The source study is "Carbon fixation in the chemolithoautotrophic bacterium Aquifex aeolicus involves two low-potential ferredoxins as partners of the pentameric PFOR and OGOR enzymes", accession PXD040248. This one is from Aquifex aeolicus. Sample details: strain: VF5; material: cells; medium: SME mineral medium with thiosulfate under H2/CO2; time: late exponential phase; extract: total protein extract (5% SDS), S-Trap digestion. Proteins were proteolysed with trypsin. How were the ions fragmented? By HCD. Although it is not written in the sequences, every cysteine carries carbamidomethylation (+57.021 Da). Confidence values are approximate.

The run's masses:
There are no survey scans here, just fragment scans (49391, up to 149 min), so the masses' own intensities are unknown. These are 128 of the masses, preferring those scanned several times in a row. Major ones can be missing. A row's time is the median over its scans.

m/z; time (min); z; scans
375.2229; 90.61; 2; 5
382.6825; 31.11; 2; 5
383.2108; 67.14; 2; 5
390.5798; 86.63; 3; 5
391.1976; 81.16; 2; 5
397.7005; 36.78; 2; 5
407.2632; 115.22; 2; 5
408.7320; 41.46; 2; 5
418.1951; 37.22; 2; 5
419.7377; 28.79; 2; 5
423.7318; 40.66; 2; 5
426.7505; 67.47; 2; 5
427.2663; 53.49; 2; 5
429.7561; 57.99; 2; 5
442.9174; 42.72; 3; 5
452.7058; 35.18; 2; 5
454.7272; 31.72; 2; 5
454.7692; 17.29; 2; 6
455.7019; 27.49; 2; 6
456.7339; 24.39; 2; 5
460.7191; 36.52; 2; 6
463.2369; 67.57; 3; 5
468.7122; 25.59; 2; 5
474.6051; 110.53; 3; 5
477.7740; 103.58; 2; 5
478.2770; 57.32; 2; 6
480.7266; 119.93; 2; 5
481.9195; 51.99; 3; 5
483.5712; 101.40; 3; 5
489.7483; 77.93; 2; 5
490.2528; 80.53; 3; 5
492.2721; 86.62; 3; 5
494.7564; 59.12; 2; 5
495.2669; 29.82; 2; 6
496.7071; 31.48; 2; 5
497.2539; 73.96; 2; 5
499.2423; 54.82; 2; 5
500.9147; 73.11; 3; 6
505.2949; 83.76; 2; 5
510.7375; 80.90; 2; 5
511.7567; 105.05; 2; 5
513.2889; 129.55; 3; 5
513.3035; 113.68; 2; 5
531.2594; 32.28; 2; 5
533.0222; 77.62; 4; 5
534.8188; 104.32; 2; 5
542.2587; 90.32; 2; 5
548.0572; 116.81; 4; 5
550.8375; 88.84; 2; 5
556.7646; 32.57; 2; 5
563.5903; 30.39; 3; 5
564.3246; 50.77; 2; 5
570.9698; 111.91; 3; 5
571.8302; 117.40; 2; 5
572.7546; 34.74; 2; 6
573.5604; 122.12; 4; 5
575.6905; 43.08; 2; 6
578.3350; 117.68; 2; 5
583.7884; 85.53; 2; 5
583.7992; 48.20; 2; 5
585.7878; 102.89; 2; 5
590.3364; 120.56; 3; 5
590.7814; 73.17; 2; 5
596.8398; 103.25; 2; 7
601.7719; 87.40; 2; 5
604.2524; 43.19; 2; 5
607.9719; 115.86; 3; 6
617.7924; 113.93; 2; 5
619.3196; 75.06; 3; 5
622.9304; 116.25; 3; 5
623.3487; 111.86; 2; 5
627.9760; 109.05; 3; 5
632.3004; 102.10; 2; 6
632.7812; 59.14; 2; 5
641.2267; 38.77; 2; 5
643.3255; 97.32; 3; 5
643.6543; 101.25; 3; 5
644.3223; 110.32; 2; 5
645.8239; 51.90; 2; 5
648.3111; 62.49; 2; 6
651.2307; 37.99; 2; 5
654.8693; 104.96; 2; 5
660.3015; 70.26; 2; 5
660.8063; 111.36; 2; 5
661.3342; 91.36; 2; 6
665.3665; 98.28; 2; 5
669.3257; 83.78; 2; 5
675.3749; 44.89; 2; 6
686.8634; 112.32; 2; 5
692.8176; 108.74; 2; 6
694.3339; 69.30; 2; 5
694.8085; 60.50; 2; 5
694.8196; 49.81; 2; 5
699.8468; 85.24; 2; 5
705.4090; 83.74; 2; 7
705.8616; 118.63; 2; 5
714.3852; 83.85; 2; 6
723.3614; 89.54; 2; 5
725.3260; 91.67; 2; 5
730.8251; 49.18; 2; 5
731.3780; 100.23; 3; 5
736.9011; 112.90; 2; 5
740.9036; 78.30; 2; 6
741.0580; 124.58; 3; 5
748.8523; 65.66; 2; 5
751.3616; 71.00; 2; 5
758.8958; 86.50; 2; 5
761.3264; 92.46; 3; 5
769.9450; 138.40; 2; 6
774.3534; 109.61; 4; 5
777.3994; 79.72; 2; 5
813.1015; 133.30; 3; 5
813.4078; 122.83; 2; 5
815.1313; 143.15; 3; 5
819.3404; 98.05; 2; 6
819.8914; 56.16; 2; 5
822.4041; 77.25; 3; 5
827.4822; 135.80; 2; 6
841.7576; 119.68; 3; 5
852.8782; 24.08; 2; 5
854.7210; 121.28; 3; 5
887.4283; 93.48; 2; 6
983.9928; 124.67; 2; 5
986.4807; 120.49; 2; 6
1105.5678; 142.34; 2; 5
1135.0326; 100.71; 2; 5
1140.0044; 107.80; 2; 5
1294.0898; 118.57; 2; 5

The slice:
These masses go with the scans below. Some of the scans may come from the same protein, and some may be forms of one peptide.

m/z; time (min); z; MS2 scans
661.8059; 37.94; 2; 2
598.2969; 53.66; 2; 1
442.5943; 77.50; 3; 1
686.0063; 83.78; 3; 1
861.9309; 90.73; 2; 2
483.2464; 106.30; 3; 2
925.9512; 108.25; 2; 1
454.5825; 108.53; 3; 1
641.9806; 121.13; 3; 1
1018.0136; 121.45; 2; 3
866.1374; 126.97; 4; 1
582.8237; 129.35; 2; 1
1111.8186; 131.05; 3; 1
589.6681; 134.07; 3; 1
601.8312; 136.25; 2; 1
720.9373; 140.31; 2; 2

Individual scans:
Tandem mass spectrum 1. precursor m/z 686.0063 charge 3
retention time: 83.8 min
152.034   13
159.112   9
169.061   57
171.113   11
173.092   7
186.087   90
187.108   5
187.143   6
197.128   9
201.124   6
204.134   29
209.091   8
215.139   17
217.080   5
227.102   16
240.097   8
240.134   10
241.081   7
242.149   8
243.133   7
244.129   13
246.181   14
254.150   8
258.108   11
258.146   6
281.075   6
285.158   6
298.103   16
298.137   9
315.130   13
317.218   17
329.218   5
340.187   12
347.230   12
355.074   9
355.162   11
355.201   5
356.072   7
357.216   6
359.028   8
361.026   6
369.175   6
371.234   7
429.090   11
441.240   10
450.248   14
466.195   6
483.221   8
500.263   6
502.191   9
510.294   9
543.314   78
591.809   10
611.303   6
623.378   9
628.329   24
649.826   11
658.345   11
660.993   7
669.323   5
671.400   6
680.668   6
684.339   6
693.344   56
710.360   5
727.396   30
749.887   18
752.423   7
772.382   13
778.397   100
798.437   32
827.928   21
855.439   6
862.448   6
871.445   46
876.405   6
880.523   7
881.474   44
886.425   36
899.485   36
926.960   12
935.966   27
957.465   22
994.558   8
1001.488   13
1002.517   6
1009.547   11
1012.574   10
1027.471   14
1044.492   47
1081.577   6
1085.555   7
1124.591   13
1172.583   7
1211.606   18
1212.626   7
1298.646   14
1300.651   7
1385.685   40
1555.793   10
Top hit: GQESVGISSSDEKEIYTVK (very strong, 99%)
Explained peaks: 778.397 y14^2+, 186.087 b2, 169.061 b2-NH3, 693.344 y12^2+, 871.445 y16^2+, 1385.685 y12, 935.966 y17^2+, 827.928 y15^2+, 749.887 y13^2+, 1211.606 y10, 215.139 int(EI-CO), 298.103 b3-NH3, 1298.646 y11, 246.181 y2, 315.130 b3, 244.129 int(SVG), 1124.591 y9, 347.230 y3, 926.960 y17-H2O^2+, 1009.547 y8, 258.108 int(QE), 171.113 int(GI), 649.826 y11^2+, 1555.793 y14, 159.112 int(SV-CO), 623.378 y5, 510.294 y4, 483.221 b5-H2O, 240.097 int(QE-H2O), 880.523 y7, 243.133 int(EI), 752.423 y6, 684.339 y12-H2O^2+, 201.124 int(IS), 862.448 y16-H2O^2+, 357.216 int(SVGI), 217.080 int(ES), 329.218 y3-H2O, 187.108 int(SV)
Likely also present: KEIEQVATISANNDPEIGK/3 at m/z 686.02, with 204.134 y2, 258.146 b2, 317.218 y3, 543.314 y5, 628.329 b5, 658.345 y6, 727.396 b6, 772.382 y7, 798.437 b7, 886.425 y8, 899.485 b8, 957.465 y9, 1012.574 b9, 1044.492 y10

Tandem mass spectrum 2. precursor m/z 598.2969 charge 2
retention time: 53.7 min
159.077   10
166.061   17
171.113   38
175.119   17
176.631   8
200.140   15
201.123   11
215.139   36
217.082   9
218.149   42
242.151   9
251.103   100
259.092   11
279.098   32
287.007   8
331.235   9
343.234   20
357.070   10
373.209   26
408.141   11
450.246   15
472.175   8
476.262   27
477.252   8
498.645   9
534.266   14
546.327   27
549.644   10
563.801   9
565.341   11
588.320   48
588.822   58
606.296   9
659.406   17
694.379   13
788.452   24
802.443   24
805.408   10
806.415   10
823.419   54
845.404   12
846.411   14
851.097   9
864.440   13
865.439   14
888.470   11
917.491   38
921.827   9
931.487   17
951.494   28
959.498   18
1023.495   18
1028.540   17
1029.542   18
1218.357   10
Top hit: DYEELGDVKK (weak, 50%)
Explained peaks: 251.103 a2, 917.491 y8, 279.098 b2, 546.327 y5, 788.452 y7, 659.406 y6, 450.246 y8-H2O^2+, 408.141 b3

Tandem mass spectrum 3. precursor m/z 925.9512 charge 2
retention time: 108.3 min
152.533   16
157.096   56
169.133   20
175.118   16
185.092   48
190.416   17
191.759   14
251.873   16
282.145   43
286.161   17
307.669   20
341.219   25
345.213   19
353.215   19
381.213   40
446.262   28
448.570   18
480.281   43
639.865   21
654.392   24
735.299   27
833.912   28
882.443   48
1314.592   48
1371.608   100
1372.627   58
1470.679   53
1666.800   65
Top hit: SPPVVGPCYYGIDTPTK (very strong, 99%)
Explained peaks: 1371.608 y12, 1666.800 y15, 157.096 a2, 1470.679 y13, 1314.592 y11, 882.443 y16^2+, 185.092 b2, 480.281 b5, 282.145 b3, 381.213 b4, 446.262 y4, 833.912 y15^2+, 353.215 a4, 345.213 y3

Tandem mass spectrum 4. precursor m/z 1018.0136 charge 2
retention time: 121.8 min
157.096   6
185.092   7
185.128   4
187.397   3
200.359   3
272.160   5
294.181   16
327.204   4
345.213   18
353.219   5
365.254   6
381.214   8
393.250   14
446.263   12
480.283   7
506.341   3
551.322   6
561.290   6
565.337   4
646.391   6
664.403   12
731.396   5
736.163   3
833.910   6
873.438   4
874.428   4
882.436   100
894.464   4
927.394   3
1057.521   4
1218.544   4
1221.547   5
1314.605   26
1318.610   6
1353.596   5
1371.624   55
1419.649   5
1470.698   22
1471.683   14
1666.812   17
Relative to scan 3, the neutral mass is about 184.12 Da heavier. Recurring here: scan 3's y3, y4, y11, y12, y13, y15, y15^2+ and y16^2+. Moved by the same mass: that scan's b4 to 565.337 (b6 here), b5 to 664.403 (b7 here).
Top hit: IASPPVVGPCYYGIDTPTK (very strong, 99%)
Explained peaks: 882.436 y16^2+, 1371.624 y12, 1314.605 y11, 1470.698 y13, 345.213 y3, 1666.812 y15, 294.181 int(PPV), 393.250 int(PPVV), 446.263 y4, 664.403 b7, 381.214 int(SPPV), 185.092 int(SP), 833.910 y15^2+, 157.096 int(VG), 561.290 y5, 646.391 b7-H2O, 353.219 int(PVVG), 731.396 y7, 272.160 b3, 1057.521 y9, 565.337 b6, 873.438 y16-H2O^2+, 894.464 y8, 185.128 b2, 327.204 y3-H2O

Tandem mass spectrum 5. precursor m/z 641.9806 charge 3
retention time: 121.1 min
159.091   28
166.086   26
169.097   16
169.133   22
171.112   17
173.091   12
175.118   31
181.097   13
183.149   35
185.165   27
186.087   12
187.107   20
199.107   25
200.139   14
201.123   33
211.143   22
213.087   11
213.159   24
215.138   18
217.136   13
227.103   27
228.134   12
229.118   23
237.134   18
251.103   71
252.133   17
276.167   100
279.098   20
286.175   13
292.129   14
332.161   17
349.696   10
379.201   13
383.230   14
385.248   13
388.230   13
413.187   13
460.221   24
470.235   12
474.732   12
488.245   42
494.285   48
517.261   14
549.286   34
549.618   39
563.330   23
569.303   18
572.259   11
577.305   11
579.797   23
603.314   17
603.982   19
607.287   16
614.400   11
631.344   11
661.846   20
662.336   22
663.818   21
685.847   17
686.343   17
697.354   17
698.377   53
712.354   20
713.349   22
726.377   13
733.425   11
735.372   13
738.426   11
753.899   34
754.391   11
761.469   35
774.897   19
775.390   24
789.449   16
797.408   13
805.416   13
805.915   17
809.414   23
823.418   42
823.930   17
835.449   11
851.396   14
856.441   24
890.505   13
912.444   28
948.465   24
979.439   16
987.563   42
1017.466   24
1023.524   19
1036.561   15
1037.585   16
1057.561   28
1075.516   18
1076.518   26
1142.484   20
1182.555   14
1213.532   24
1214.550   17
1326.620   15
Top hit: DYPPEWLSTHPLPDTR (very strong, 99%)
Explained peaks: 276.167 y2, 251.103 a2, 698.377 y6, 488.245 y4, 823.418 y14^2+, 549.618 y14^3+ 13C, 549.286 y14^3+, 175.118 y1, 159.091 imm W, 661.846 y11^2+, 279.098 b2, 774.897 y13^2+, 1023.524 y9, 726.377 y12^2+, 470.235 y4-H2O, 835.449 y7, 349.696 y6^2+

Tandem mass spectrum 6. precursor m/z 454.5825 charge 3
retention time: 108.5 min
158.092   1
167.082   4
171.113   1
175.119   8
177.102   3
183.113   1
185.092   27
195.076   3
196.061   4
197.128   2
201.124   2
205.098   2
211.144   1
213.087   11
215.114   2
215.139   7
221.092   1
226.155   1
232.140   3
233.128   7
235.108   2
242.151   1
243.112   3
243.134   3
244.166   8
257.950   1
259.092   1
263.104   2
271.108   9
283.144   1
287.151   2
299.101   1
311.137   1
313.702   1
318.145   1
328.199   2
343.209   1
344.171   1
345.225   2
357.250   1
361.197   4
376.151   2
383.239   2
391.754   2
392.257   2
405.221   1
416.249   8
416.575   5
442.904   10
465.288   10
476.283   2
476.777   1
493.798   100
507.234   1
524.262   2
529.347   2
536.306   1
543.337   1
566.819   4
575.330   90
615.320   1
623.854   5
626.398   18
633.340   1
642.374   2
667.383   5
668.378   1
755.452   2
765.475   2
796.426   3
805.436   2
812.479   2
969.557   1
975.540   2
Top hit: DPYGFRPLALGR (very strong, 99%)
Explained peaks: 493.798 y9^2+, 575.330 y10^2+, 185.092 a2, 626.398 y6, 213.087 b2, 465.288 y8^2+, 175.119 y1, 623.854 y11^2+, 566.819 y10-NH3^2+, 361.197 int(GFR), 195.076 b2-H2O, 177.102 int(GF-CO), 232.140 y2, 215.114 y2-NH3, 345.225 y3, 205.098 int(GF), 328.199 y3-NH3, 529.347 y5, 383.239 y7-NH3^2+, 765.475 y7-NH3, 376.151 b3, 524.262 int(YGFR), 392.257 y7^2+ 13C, 391.754 y7^2+, 313.702 y6^2+, 158.092 y1-NH3, 242.151 int(ALG), 969.557 y9-NH3, 221.092 int(YG), 318.145 int(PYG), 211.144 int(PL), 171.113 int(LG)

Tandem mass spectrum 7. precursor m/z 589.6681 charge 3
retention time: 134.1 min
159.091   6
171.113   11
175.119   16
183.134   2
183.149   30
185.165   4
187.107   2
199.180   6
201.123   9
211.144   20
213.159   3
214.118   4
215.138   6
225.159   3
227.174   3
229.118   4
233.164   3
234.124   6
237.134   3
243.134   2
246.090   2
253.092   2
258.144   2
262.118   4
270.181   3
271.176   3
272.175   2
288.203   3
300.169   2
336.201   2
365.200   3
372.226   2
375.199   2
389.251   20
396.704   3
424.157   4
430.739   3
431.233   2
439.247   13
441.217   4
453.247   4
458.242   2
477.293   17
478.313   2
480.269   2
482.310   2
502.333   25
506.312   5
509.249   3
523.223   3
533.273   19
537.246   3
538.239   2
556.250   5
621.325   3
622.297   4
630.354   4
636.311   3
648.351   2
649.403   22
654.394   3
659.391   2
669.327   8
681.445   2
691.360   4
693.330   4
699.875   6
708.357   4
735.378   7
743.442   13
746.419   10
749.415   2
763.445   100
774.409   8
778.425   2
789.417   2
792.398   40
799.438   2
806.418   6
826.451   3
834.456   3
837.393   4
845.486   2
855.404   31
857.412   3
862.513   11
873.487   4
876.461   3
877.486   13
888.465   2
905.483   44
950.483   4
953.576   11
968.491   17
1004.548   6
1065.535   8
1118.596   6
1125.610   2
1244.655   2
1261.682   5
Top hit: VAVVHN(deam)GNLVNFLTLR (strong, 90%); else VAVVHNGN(deam)LVNFLTLR (very weak, 5%)
Positional isomers that this scan does not fully resolve.
Explained peaks for the first candidate: 763.445 y6, 905.483 b9, 792.398 b8, 502.333 y4, 649.403 y5, 389.251 y3, 175.119 y1, 877.486 a9, 171.113 b2, 862.513 y7, 746.419 y6-NH3, 1004.548 b10, 699.875 y12^2+, 215.138 int(LT), 1118.596 b11, 234.124 int(NF-CO), 1261.682 y11, 506.312 b5, 453.247 b9^2+, 691.360 y12-NH3^2+, 424.157 int(HN(deam)GN), 262.118 int(NF), 214.118 int(VN), 185.165 int(LV-CO), 270.181 b3, 213.159 int(LV), 288.203 y2, 396.704 b8^2+, 237.134 int(VH), 271.176 y2-NH3, 845.486 y7-NH3, 372.226 y3-NH3, 478.313 a5, 336.201 int(VVH), 888.465 b9-NH3, 375.199 int(NFL), 253.092 int(HN(deam)), 749.415 y13^2+, 1244.655 y11-NH3

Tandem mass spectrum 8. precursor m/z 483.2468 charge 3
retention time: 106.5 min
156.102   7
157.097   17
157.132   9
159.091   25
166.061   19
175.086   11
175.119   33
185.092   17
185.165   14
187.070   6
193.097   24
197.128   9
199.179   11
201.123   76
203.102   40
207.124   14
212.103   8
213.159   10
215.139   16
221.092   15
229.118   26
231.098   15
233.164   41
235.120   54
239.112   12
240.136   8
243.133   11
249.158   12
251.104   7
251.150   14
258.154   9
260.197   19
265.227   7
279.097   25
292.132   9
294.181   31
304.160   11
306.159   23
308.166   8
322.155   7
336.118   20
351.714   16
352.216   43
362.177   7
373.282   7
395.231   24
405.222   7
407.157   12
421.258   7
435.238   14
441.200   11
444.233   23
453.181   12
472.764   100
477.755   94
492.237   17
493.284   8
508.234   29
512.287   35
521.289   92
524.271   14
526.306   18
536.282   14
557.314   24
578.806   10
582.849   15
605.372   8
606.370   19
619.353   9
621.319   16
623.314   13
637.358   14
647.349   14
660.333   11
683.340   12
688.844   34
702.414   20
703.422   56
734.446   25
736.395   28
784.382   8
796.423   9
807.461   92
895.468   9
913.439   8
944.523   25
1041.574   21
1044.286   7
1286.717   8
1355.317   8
Top hit: AGYDPHGLIETFK (very strong, 99%)
Explained peaks: 472.764 y8^2+, 807.461 y7, 521.289 y9^2+, 512.287 y9-H2O^2+, 688.844 y12^2+, 294.181 y2, 944.523 y8, 395.231 y3, 1041.574 y9, 336.118 int(GYD), 524.271 y4, 647.349 int(PHGLIE), 637.358 y5, 407.157 b4, 660.333 y11^2+, 578.806 y10^2+, 292.132 b3, 619.353 y5-H2O, 421.258 int(HGLI), 405.222 int(PHGL)

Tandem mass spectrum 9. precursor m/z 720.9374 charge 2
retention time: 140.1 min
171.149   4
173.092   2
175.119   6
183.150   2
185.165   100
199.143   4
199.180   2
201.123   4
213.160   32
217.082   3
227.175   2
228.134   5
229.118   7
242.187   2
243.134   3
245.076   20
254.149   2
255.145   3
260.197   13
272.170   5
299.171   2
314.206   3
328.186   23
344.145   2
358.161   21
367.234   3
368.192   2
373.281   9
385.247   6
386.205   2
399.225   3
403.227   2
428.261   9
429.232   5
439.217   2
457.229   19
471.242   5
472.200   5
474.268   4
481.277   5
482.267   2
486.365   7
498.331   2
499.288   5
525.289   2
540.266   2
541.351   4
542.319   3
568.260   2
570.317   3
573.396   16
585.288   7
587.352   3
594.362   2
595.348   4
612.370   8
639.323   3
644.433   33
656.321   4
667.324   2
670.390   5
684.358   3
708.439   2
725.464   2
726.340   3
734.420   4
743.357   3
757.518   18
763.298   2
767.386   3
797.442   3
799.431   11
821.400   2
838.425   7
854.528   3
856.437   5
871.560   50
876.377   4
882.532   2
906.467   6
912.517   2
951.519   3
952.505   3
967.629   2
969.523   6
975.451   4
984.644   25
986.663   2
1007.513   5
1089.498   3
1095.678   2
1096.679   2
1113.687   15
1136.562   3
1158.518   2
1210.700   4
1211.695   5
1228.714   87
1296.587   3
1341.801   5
Top hit: no confident match

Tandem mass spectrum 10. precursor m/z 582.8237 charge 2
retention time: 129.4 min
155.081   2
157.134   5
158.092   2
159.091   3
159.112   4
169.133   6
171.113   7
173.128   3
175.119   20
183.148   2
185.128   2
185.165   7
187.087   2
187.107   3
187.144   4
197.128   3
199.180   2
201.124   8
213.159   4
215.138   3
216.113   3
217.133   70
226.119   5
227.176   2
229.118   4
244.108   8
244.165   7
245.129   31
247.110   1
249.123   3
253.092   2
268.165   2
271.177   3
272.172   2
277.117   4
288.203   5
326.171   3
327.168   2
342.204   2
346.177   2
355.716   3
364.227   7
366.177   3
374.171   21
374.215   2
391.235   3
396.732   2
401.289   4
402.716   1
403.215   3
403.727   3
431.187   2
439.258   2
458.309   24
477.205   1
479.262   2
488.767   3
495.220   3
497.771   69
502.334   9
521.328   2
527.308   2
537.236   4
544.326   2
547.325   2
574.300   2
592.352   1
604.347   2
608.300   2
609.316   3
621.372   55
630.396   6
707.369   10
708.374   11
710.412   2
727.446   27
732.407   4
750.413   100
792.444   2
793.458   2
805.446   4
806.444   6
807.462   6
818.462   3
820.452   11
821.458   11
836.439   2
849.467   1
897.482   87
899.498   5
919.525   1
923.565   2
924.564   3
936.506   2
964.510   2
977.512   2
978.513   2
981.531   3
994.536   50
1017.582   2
Top hit: GLPFEYGLIR (very strong, 99%)
Explained peaks: 750.413 y6, 897.482 y7, 217.133 int(PF-CO), 497.771 y8^2+, 621.372 y5, 994.536 y8, 245.129 int(PF), 458.309 y4, 374.171 int(PFE), 175.119 y1, 171.113 b2, 288.203 y2, 732.407 y6-H2O, 277.117 int(FE), 537.236 int(PFEY), 401.289 y3, 488.767 y8-H2O^2+, 249.123 int(FE-CO), 271.177 y2-NH3, 268.165 b3, 158.092 y1-NH3, 199.180 int(LI-CO), 604.347 y5-NH3, 227.176 int(LI), 977.512 y8-NH3
Likely also present: LVEIHDIPVPQTLLR/3 at m/z 581.68, with 213.159 b2, 342.204 b3, 502.334 y4, 630.396 y5, 707.369 b6, 727.446 y6, 820.452 b7, 923.565 y8

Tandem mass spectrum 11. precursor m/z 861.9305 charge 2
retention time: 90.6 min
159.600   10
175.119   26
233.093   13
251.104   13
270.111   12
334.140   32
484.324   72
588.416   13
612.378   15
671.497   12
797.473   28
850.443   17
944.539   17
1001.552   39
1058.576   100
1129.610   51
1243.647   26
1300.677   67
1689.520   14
Top hit: YSTAGNAGGFNAQPLVR (very strong, 99%)
Explained peaks: 1058.576 y10, 484.324 y4, 1300.677 y13, 1129.610 y11, 1001.552 y9, 334.140 b3-H2O, 797.473 y7, 175.119 y1, 1243.647 y12, 944.539 y8, 612.378 y5, 233.093 b2-H2O, 251.104 b2

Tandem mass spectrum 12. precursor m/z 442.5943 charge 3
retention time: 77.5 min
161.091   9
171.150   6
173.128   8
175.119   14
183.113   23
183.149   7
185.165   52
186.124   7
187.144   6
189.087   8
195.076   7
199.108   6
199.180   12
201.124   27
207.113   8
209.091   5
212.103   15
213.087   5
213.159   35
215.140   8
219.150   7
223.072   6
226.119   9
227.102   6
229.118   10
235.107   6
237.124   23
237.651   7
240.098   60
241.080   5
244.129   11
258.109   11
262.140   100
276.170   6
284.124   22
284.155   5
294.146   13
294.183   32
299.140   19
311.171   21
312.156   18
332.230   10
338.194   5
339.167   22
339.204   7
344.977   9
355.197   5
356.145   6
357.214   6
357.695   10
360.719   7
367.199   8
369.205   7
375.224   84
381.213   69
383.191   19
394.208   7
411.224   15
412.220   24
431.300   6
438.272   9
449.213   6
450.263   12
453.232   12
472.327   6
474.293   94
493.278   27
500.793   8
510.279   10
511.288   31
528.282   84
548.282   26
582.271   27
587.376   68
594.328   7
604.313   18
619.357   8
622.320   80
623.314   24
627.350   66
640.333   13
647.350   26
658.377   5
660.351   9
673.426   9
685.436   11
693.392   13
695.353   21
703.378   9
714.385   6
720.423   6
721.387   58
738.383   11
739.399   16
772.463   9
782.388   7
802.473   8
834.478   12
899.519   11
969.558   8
Top hit: EVKPGEVLVIDK (very strong, 99%)
Explained peaks: 262.140 y2, 474.293 y4, 375.224 y3, 622.320 b6-H2O, 587.376 y5, 721.387 b7-H2O, 511.288 b5, 493.278 b5-H2O, 201.124 a2, 412.220 int(KPGE), 284.124 int(PGE), 383.191 int(PGEV), 312.156 b6-NH3^2+, 739.399 b7, 640.333 b6, 834.478 b8-H2O, 244.129 y2-H2O, 229.118 b2, 969.558 y9, 339.204 b3-H2O, 237.651 y4^2+, 357.214 b3

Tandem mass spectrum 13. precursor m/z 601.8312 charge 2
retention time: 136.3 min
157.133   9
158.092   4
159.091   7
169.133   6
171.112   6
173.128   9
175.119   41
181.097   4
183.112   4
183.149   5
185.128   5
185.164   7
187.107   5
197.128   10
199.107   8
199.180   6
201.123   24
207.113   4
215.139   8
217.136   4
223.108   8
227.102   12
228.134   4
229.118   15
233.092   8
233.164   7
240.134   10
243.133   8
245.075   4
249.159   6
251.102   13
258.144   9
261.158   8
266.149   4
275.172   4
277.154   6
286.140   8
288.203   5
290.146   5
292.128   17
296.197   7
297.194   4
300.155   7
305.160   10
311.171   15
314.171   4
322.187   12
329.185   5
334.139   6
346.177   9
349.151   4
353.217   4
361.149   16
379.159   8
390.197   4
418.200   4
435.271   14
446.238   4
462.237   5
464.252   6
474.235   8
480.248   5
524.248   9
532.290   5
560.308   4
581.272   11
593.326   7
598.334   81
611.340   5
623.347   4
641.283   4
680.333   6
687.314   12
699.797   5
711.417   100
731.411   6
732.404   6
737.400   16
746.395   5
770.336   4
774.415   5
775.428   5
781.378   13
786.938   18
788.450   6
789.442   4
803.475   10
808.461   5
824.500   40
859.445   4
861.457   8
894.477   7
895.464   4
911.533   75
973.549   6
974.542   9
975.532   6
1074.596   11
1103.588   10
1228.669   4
Top hit: GAYSLIYLFR (very strong, 99%)
Explained peaks: 711.417 y5, 598.334 y4, 911.533 y7, 175.119 y1, 824.500 y6, 201.123 int(SL), 292.128 b3, 361.149 b4-H2O, 435.271 y3, 251.102 int(YS), 322.187 y2, 1074.596 y8, 305.160 y2-NH3, 173.128 int(SL-CO), 233.092 int(YS-H2O), 261.158 int(LF), 379.159 b4, 474.235 b5-H2O, 223.108 int(YS-CO), 233.164 int(LF-CO), 249.159 int(IY-CO), 277.154 int(IY), 183.112 int(SL-H2O), 158.092 y1-NH3

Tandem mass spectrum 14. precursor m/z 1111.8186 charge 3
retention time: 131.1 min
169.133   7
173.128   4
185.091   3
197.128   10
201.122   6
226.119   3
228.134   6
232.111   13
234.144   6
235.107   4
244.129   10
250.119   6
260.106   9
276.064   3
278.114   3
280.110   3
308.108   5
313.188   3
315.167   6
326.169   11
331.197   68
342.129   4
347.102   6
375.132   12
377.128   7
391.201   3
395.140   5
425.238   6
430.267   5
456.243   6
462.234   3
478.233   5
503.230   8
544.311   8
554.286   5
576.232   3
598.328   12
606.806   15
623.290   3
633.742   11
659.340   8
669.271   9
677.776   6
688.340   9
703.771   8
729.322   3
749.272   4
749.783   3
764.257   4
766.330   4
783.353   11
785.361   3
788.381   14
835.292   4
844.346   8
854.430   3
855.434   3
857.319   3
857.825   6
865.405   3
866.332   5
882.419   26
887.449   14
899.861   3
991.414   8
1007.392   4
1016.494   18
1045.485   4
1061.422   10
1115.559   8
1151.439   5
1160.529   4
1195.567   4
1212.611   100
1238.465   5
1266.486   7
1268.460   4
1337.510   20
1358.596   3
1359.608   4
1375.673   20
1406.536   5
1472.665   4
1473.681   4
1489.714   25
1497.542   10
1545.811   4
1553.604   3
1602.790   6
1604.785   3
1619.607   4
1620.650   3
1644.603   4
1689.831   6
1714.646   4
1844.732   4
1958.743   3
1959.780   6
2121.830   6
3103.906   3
Top hit: CVDKPEDFCDACFSLNYPVEVEDNVPSK (very strong, 99%)
Explained peaks: 1212.611 y11, 331.197 y3, 1489.714 y13, 1375.673 y12, 1337.510 b11, 1016.494 y9, 606.806 y11^2+, 887.449 y8, 788.381 y7, 232.111 a2, 375.132 b3, 633.742 b10^2+, 326.169 int(PVE), 1061.422 b17^2+, 244.129 int(DK), 197.128 int(PV), 1497.542 b12, 688.340 y12^2+, 260.106 b2, 669.271 b11^2+, 659.340 y6, 544.311 y5, 844.346 b7, 991.414 b8, 503.230 b4, 1115.559 y10, 169.133 int(PV-CO), 1266.486 b10, 377.128 int(CFS-H2O), 425.238 int(PVEV), 1602.790 y14, 857.825 b14-NH3^2+, 315.167 int(SLN), 1689.831 y15, 201.122 int(SL), 250.119 int(NY-CO), 2121.830 b17, 347.102 int(CDA), 234.144 y2, 228.134 int(LN), 1151.439 b9, 430.267 y4, 866.332 b14^2+, 395.140 int(CFS), 308.108 int(FC), 749.272 b12^2+, 1644.603 b13, 235.107 int(FS), 1195.567 y11-NH3, 173.128 int(SL-CO), 342.129 int(PED), 1473.681 y13-NH3 13C, 764.257 int(PEDFCD), 1714.646 b14-NH3, 1472.665 y13-NH3, 1844.732 b15, 462.234 int(FSLN), 576.232 b9^2+, 857.319 b14-H2O^2+, 313.188 y3-H2O, 276.064 int(CD), 1358.596 y23-H2O^2+, 278.114 int(NY), 280.110 int(FC-CO), 1958.743 b16, 729.322 b6, 185.091 int(PS)

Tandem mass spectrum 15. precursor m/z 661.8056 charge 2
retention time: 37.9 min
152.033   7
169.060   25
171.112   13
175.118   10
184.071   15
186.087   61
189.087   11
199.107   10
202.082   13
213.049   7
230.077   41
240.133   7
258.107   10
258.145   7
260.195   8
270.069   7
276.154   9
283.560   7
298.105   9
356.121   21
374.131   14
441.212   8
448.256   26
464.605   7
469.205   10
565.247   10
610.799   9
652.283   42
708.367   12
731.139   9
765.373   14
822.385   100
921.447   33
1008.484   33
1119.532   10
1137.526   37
Against scan 1, the neutral mass is about 733.40 Da lighter. Shared peaks include that scan's b2. Moved by the same mass: that scan's y8 to 276.154 (y2 here), y11 to 565.247 (y5 here), y12 to 652.283 (y6 here), y14 to 822.385 (y8 here).
Top hit: GQESVGISSSDEK (very strong, 99%)
Explained peaks: 822.385 y8, 186.087 b2, 652.283 y6, 1137.526 y11, 921.447 y9, 1008.484 y10, 169.060 b2-NH3, 171.112 int(GI), 258.107 int(QE), 565.247 y5, 298.105 b3-NH3, 276.154 y2, 258.145 y2-H2O

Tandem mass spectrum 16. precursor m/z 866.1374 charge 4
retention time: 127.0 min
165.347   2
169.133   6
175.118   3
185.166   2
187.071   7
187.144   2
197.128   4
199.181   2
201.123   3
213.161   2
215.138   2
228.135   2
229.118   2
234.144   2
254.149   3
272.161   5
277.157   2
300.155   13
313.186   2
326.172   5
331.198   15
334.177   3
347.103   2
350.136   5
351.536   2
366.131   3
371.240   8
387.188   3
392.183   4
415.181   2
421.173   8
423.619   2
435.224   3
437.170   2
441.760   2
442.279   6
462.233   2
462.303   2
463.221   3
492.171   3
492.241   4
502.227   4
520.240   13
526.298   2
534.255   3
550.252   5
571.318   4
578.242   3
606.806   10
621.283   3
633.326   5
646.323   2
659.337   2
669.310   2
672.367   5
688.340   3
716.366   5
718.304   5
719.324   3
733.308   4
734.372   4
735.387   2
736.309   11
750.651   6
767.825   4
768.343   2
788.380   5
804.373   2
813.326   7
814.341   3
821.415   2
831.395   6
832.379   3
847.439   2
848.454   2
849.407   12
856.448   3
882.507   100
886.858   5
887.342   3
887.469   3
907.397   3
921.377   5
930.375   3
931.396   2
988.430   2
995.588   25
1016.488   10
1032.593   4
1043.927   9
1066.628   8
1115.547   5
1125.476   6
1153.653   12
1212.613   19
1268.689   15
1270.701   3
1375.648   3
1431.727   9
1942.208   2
Relative to scan 14, the neutral mass is about 128.09 Da heavier. Shared peaks include scan 14's y3, y6, y7, y9, y10, y11, y11^2+ and y12^2+. Shifted by that mass, divided by the ion's charge: that scan's b11^2+ to 733.308 (b12^2+ here), b12^2+ to 813.326 (b13^2+ here), b14^2+ to 930.375 (b15^2+ here), b17^2+ to 1125.476 (b18^2+ here).
Top hit: KCVDKPEDFCDACFSLNYPVEVEDNVPSK (strong, 90%)
Explained peaks: 1212.613 y11, 331.198 y3, 606.806 y11^2+, 1016.488 y9, 1043.927 b17^2+, 813.326 b13^2+, 750.651 b18^3+, 1125.476 b18^2+, 1115.547 y10, 326.172 int(PVE), 921.377 b15-H2O^2+, 788.380 y7, 886.858 b14^2+, 733.308 b12^2+, 930.375 b15^2+, 435.224 y8-H2O^2+, 688.340 y12^2+, 659.337 y6, 462.233 int(FSLN), 313.186 y3-H2O, 526.298 y5-H2O, 347.103 int(CDA), 234.144 y2, 669.310 int(PVEVED)
Likely also present: GEIYDSALPLTEAPVR/2 at m/z 865.95, with 175.118 y1, 187.071 b2, 300.155 b3, 371.240 y3, 442.279 y4, 463.221 b4, 571.318 y5, 578.242 b5, 672.367 y6, 882.507 y8, 995.588 y9, 1066.628 y10, 1153.653 y11, 1268.689 y12

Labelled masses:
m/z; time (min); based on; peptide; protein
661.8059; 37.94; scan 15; GQESVGISSSDEK; purF
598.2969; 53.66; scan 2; DYEELGDVKK (uncertain); Peptidase M48 domain-containing protein (O67101), if the peptide is right
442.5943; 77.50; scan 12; EVKPGEVLVIDK; purF
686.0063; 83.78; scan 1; GQESVGISSSDEKEIYTVK; purF
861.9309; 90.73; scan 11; YSTAGNAGGFNAQPLVR; purF
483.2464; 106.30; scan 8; AGYDPHGLIETFK; Peptidase M48 domain-containing protein (O67101)
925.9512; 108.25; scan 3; SPPVVGPCYYGIDTPTK; purF
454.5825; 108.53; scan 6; DPYGFRPLALGR; purF
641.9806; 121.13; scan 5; DYPPEWLSTHPLPDTR; Peptidase M48 domain-containing protein (O67101)
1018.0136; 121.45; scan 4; IASPPVVGPCYYGIDTPTK; purF
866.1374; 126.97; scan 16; KCVDKPEDFCDACFSLNYPVEVEDNVPSK; purF
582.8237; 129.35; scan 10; GLPFEYGLIR; purF
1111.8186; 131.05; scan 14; CVDKPEDFCDACFSLNYPVEVEDNVPSK; purF
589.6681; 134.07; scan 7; VAVVHN(deam)GNLVNFLTLR (site uncertain); purF
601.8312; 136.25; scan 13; GAYSLIYLFR; purF
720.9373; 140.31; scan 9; no label; -

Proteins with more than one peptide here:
- Scans 1, 3, 4, 6, 7, 10, 11, 12, 13, 14, 15 and 16: 12 peptides of Amidophosphoribosyltransferase (purF, O67236). These scans cover residues 28-46, 74-90, 97-112, 168-177, 185-196, 220-231, 308-317, 385-403 and 435-463 of its 465 residues.
- Scans 5 and 8: 2 peptides of Peptidase M48 domain-containing protein (aq_972, O67101). These scans cover residues 200-212 and 220-235 of its 425 residues. Scan 2 may belong here too.